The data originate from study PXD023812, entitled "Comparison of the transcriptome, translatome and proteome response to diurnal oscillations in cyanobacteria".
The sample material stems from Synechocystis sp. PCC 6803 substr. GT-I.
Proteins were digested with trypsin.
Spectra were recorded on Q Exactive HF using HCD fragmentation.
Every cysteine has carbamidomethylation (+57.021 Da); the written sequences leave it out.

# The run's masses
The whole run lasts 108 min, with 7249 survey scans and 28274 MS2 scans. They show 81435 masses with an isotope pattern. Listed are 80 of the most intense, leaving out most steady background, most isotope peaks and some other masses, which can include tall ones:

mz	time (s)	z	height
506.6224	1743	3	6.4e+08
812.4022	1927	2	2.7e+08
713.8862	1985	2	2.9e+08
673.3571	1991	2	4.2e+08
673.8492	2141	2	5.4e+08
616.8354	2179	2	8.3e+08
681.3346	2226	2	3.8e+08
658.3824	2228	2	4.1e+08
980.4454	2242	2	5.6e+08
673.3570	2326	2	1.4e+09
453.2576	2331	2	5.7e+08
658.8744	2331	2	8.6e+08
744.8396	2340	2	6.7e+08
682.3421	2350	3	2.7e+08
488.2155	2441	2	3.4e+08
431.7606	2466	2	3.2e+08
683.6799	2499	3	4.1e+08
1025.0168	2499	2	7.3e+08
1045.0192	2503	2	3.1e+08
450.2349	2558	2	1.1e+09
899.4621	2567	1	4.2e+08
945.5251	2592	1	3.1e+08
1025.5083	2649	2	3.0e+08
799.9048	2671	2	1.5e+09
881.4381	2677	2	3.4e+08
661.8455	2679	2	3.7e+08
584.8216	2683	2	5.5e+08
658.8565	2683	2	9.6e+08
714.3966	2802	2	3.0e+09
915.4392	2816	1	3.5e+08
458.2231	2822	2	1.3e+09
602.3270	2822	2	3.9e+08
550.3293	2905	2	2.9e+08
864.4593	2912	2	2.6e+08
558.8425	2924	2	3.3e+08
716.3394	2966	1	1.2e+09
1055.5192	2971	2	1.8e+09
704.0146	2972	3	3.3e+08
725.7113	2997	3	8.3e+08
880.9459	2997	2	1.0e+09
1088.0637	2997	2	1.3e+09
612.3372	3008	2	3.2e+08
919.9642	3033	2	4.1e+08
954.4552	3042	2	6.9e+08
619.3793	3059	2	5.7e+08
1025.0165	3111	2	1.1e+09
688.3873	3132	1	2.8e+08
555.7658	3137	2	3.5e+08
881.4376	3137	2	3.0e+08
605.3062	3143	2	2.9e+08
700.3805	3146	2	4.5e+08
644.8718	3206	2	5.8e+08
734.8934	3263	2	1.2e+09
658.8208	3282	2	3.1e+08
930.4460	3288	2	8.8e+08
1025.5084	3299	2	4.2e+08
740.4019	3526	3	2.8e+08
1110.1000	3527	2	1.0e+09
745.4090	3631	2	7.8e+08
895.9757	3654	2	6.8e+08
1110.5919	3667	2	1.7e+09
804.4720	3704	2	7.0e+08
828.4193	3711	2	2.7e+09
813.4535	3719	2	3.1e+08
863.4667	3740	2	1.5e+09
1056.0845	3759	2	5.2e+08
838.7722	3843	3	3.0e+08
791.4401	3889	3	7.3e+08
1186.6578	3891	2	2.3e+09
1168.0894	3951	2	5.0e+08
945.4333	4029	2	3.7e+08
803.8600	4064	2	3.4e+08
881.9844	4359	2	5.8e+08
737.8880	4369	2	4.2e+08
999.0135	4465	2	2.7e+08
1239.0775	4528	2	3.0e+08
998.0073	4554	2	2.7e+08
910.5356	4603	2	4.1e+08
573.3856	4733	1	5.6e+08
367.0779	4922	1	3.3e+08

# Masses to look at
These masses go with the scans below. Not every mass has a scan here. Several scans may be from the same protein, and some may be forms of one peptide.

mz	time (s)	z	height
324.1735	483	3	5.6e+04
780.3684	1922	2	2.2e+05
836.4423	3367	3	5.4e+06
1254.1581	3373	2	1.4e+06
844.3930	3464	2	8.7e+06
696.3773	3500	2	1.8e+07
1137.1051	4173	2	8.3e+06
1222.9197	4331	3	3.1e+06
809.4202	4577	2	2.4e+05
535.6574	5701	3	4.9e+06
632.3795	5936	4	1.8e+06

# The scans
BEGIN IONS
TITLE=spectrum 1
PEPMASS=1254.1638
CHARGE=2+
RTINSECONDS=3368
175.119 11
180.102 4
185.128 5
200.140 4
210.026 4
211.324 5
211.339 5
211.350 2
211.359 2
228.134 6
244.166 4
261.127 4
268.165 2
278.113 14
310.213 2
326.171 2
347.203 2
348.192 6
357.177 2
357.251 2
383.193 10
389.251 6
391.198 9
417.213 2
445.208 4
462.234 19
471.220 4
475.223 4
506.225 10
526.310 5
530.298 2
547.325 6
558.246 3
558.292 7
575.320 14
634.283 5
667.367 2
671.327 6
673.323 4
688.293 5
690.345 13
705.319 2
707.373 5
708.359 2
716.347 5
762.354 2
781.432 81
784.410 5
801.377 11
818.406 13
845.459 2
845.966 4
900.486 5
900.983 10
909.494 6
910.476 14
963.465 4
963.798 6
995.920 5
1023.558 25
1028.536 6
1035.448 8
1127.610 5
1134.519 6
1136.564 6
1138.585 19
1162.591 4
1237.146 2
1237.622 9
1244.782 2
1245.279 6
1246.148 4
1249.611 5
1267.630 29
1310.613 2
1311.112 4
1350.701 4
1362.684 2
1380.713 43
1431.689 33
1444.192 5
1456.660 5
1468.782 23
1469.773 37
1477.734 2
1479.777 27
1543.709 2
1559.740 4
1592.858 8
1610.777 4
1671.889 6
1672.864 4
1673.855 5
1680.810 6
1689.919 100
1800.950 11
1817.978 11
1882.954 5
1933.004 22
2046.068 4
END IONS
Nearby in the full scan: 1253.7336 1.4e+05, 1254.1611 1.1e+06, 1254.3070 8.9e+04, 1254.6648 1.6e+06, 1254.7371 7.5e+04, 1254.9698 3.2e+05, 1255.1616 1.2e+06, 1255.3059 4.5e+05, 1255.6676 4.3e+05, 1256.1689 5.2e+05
Peptide: AIYNLDQPIVLEDLEPGTHTLR 0.99
Ions assigned:
175.119	y1
185.128	b2
200.140	internal NL-CO
228.134	internal NL
278.113	internal YN
310.213	internal PIV
348.192	b3
357.177	internal LDQ
389.251	y3
391.198	internal IYN
445.208	b4-NH3
462.234	b4
471.220	internal NLDQ
506.225	internal YNLD
526.310	y4
547.325	a5
558.292	b5-NH3
575.320	b5
667.367	internal PIVLED
673.323	b6-NH3
690.345	b6
781.432	y7
801.377	b7-NH3
818.406	b7
845.459	y15 2+
845.966	y15 2+ isotope
900.486	y16-H2O 2+
900.983	y16-NH3 2+
909.494	y16 2+
910.476	y8
1023.558	y9
1028.536	b9
1127.610	b10
1138.585	y10
1249.611	y11-H2O
1267.630	y11
1380.713	y12
1479.777	y13
1592.858	y14
1689.919	y15
1800.950	y16-NH3
1817.978	y16
1933.004	y17

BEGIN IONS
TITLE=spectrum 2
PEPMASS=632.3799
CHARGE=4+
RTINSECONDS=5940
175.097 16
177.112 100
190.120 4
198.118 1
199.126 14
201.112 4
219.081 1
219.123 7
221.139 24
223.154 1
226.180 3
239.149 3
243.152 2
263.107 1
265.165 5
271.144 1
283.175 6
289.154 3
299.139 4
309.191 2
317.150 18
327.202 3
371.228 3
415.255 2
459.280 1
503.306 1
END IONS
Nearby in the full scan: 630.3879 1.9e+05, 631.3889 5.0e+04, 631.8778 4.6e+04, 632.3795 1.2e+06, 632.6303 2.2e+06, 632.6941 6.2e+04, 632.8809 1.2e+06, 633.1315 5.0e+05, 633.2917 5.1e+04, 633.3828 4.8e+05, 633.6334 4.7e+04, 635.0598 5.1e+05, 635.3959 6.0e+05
Peptide: not identified

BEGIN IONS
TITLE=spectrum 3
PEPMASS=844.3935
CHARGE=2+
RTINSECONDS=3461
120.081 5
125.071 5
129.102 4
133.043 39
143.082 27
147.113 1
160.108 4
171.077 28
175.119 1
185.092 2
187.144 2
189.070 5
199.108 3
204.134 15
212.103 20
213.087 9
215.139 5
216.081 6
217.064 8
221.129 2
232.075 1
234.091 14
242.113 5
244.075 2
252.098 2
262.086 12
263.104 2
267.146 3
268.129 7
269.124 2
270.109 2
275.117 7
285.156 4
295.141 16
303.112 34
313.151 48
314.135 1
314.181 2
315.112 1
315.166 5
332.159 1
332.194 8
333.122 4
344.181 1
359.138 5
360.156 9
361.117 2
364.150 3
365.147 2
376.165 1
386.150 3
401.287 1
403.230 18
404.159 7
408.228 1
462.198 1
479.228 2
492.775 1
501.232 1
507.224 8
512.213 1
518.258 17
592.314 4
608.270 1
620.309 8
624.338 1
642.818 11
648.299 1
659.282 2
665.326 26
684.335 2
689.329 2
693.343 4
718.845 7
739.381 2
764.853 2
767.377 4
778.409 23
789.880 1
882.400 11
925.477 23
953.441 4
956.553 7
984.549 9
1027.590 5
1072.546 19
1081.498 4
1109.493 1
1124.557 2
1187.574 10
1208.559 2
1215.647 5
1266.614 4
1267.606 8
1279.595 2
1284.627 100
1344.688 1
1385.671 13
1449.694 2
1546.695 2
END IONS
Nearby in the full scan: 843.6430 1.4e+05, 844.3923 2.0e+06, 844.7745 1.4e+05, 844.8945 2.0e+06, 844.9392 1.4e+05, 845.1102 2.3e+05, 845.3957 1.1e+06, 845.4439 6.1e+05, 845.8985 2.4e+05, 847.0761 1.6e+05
Peptide: AACTPDFFLFDAQGK 0.99
Ions assigned:
120.081	immonium F
125.071	b2-H2O
129.102	y1-H2O
133.043	immonium C(cam)
143.082	b2
147.113	y1
185.092	internal PD-CO
199.108	internal TP
204.134	y2
213.087	internal PD
232.075	internal AC
234.091	internal CT-CO
244.075	internal CT-H2O
262.086	internal CT
263.104	internal DF
275.117	a3
303.112	b3
314.135	internal TPD
314.181	y3-H2O
315.112	internal ACT-H2O
315.166	y3-NH3
332.194	y3
333.122	internal ACT
359.138	internal CTP
360.156	internal PDF
376.165	a4
386.150	b4-H2O
403.230	y4
404.159	b4
408.228	internal FFL
462.198	internal FDAQ
501.232	y5-NH3
507.224	internal PDFF
518.258	y5
620.309	internal PDFFL
642.818	y11 2+
648.299	y6-NH3
665.326	y6
684.335	y12-H2O 2+
693.343	y12 2+
767.377	internal PDFFLF
778.409	y7
925.477	y8
1072.546	y9
1187.574	y10
1266.614	y11-H2O
1267.606	y11-NH3
1284.627	y11
1385.671	y12

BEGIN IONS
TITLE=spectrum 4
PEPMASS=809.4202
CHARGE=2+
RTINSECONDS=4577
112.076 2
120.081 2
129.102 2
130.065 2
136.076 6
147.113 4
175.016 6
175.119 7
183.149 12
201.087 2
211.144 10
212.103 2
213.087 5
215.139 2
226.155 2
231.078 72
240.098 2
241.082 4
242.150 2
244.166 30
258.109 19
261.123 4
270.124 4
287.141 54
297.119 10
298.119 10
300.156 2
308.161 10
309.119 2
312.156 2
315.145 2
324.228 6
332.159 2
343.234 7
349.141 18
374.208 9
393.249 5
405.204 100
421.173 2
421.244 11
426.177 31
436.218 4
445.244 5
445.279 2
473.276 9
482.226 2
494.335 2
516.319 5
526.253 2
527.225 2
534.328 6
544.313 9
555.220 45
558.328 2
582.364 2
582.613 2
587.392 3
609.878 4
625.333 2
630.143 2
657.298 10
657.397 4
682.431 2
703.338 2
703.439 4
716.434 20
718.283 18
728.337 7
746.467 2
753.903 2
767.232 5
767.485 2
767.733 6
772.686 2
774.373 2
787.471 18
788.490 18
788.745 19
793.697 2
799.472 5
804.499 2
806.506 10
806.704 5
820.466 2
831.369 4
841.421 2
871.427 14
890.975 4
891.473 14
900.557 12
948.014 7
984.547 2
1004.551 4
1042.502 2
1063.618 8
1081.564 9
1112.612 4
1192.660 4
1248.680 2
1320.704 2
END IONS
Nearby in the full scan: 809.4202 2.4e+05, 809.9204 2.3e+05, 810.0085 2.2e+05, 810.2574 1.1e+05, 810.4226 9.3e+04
Peptide: [Gln->pyro-Glu]-QWQEYLAPYLVPK 0.99
Ions assigned:
129.102	y1-H2O
136.076	immonium Y
147.113	y1
226.155	y2-H2O
244.166	y2
270.124	a2
298.119	b2
332.159	internal APY
343.234	y3
374.208	internal PYL
421.173	internal QEY
426.177	b3
445.244	internal YLAP
473.276	internal PYLV
527.225	a4
555.220	b4
716.434	y6
718.283	b5
753.903	y12 2+
787.471	y7
831.369	b6
900.557	y8
1063.618	y9
1192.660	y10

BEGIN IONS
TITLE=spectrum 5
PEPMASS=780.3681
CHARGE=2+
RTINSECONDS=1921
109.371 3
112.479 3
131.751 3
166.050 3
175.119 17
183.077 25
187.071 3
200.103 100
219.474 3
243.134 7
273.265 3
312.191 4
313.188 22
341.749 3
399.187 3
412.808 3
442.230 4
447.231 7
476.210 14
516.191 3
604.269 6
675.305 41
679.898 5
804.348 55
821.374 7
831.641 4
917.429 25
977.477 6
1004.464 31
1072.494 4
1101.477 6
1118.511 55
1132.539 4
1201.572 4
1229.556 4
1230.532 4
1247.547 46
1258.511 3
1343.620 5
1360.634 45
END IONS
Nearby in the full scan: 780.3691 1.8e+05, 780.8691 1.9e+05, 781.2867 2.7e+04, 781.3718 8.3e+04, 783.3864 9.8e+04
Peptide: AQLENSLEAQAS[Formyl]DR 0.85
Ions assigned:
175.119	y1
183.077	b2-NH3
187.071	internal AS[Formyl]
200.103	b2
243.134	internal LE
313.188	b3
442.230	b4
476.210	y4
604.269	y5
675.305	y6
804.348	y7
917.429	y8
1004.464	y9
1101.477	y10-NH3
1118.511	y10
1230.532	y11-NH3
1247.547	y11
1343.620	y12-NH3
1360.634	y12

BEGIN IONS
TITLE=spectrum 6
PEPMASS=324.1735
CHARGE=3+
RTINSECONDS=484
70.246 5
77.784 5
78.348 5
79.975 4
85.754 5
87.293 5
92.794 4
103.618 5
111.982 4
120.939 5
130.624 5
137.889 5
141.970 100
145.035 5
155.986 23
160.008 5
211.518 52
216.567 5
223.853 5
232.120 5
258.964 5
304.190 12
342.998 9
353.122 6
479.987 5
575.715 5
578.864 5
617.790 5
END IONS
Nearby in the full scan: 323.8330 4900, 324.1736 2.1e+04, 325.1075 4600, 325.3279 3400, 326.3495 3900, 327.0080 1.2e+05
Peptide: no confident match

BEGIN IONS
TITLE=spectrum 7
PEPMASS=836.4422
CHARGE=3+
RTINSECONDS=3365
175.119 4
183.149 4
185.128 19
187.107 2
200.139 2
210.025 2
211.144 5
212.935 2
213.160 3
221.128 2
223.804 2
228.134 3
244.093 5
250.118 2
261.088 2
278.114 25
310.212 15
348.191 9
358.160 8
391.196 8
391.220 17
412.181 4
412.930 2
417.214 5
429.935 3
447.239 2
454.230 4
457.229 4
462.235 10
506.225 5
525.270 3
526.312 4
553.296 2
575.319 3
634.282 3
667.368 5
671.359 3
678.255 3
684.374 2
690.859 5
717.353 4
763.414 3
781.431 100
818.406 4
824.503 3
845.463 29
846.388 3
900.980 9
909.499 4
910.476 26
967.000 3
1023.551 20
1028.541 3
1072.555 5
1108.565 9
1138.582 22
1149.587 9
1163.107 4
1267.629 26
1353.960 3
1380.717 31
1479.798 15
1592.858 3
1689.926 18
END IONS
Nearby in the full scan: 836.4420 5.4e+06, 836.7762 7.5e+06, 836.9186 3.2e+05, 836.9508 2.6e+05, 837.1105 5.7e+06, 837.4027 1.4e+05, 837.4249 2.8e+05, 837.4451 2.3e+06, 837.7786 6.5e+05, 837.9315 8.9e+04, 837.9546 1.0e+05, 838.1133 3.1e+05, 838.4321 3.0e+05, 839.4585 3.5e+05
The same neutral mass as scan 1, in a different charge state and at about the same time. Shared peaks include scan 1's y10, y11, y12, y13, y14, y15, y15 2+ and y16 2+.
Peptide: AIYNLDQPIVLEDLEPGTHTLR 0.99
Ions assigned:
175.119	y1
183.149	internal PI-CO
185.128	b2
200.139	internal NL-CO
211.144	internal PI
213.160	internal IV
228.134	internal NL
244.093	internal DQ
250.118	internal YN-CO
278.114	internal YN
310.212	internal PIV
348.191	b3
358.160	internal LED
391.196	internal IYN
391.220	y7 2+
454.230	internal LDQP
457.229	internal VLED
462.235	b4
506.225	internal YNLD
526.312	y4
575.319	b5
667.368	internal PIVLED
684.374	y6
690.859	y12 2+
763.414	y7-H2O
781.431	y7
818.406	b7
845.463	y15 2+
900.980	y16-NH3 2+
909.499	y16 2+
910.476	y8
967.000	y17 2+
1023.551	y9
1028.541	b9
1138.582	y10
1267.629	y11
1380.717	y12
1479.798	y13
1592.858	y14
1689.926	y15

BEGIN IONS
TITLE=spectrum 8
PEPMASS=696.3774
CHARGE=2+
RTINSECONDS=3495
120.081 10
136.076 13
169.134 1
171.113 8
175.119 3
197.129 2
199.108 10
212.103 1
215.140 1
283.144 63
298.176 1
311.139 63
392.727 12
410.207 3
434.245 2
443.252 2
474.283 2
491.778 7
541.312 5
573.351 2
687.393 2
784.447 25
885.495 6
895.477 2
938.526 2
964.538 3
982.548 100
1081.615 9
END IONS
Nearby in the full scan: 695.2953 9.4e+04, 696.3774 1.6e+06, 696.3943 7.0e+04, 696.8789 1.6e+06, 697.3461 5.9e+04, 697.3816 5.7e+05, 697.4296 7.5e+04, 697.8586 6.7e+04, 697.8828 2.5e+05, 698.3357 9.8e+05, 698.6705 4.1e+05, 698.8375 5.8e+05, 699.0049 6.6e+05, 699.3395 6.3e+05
Peptide: FYVPTPNVWLR 0.99
Ions assigned:
120.081	immonium F
136.076	immonium Y
169.134	internal VP-CO
171.113	internal PT-CO
175.119	y1
197.129	internal VP
199.108	internal PT
212.103	internal PN
283.144	a2
298.176	internal VPT
311.139	b2
392.727	y6 2+
410.207	b3
434.245	y7-H2O 2+
443.252	y7 2+
474.283	y3
491.778	y8 2+
541.312	y9 2+
573.351	y4
687.393	y5
784.447	y6
885.495	y7
964.538	y8-H2O
982.548	y8
1081.615	y9

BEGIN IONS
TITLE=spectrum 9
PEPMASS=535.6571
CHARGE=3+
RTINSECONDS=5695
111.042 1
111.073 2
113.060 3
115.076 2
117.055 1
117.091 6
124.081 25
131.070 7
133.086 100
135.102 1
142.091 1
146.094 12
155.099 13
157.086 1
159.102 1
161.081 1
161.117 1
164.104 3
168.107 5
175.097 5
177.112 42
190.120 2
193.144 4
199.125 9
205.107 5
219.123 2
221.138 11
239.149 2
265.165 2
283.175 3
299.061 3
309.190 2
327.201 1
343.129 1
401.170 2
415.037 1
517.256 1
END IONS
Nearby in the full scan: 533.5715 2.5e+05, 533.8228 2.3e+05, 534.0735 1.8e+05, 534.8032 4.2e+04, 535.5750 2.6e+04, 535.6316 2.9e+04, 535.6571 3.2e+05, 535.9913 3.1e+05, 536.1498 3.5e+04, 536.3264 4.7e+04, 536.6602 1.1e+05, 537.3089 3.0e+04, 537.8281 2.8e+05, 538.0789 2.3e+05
Peptide: unassigned

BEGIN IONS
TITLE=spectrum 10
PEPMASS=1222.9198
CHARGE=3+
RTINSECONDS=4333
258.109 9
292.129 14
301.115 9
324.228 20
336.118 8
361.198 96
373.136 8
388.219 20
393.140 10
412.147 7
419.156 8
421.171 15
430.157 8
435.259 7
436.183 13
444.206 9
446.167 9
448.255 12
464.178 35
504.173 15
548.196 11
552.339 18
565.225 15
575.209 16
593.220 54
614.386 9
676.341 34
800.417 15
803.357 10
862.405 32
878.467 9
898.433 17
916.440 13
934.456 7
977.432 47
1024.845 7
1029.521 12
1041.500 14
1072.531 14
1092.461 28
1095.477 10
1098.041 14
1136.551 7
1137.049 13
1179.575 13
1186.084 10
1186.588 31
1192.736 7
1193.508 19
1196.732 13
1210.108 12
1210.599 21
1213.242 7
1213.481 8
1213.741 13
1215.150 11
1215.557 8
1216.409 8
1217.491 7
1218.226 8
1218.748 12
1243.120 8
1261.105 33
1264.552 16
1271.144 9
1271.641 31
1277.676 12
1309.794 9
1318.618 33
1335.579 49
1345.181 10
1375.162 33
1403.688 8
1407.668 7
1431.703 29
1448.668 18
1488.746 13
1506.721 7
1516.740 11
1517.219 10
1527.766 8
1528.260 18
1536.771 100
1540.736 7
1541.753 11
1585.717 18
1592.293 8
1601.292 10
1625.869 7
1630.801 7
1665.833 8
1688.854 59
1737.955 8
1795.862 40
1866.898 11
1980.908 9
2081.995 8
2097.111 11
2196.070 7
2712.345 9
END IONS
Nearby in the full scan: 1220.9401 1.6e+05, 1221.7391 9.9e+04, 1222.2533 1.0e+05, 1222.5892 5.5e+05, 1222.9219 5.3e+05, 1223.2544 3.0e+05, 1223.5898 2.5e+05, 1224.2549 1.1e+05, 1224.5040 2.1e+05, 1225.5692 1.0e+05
Peptide: GDYGAEPILLDYYLTNAPLHIAATN[Deamidated]DADLSDWR via the M+2 peak 0.90
Ions assigned:
258.109	internal GAE
292.129	internal YGA
324.228	internal PIL
336.118	b3
361.198	y2
393.140	b4
421.171	internal YGAE
436.183	a5
446.167	b5-H2O
464.178	b5
552.339	internal PILLD
565.225	a6
575.209	b6-H2O
593.220	b6
676.341	y5
803.357	b8
862.405	y7
898.433	y16 2+
916.440	b9
977.432	y8
1029.521	b10
1041.500	y19 2+
1092.461	y9
1098.041	y20 2+
1179.575	y21 2+
1193.508	y10
1261.105	y22 2+
1264.552	y11
1318.618	y23 2+
1335.579	y12
1375.162	y24 2+
1431.703	y25 2+
1448.668	y13
1527.766	y27-H2O 2+
1528.260	y27-NH3 2+
1536.771	y27 2+
1585.717	y14
1592.293	y28-H2O 2+
1601.292	y28 2+
1795.862	y16
1866.898	y17
2081.995	y19

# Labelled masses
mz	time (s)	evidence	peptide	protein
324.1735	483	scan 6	not assigned	-
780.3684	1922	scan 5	AQLENSLEAQAS[Formyl]DR	ndhO
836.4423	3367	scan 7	AIYNLDQPIVLEDLEPGTHTLR	Slr1624 protein (P74339)
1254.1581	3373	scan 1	AIYNLDQPIVLEDLEPGTHTLR	Slr1624 protein (P74339)
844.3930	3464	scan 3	AACTPDFFLFDAQGK	Sll1289 protein (P73178)
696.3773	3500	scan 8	FYVPTPNVWLR	ndhO
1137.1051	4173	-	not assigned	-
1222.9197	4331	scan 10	GDYGAEPILLDYYLTNAPLHIAATN[Deamidated]DADLSDWR via the M+2 peak	Slr1624 protein (P74339)
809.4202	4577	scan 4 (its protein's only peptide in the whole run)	[Gln->pyro-Glu]-QWQEYLAPYLVPK	ribC (rests on one peptide)
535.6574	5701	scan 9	not assigned	-
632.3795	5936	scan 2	not assigned	-

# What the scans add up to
- Scans 1, 7 and 10: 2 peptides of Slr1624 protein (slr1624, P74339). These scans cover residues 134-155 and 202-234 of its 458 residues.
- Scans 5 and 8: 2 peptides of NAD(P)H-quinone oxidoreductase subunit O (ndhO, P74771). These scans cover residues 16-29 and 54-64 of its 72 residues.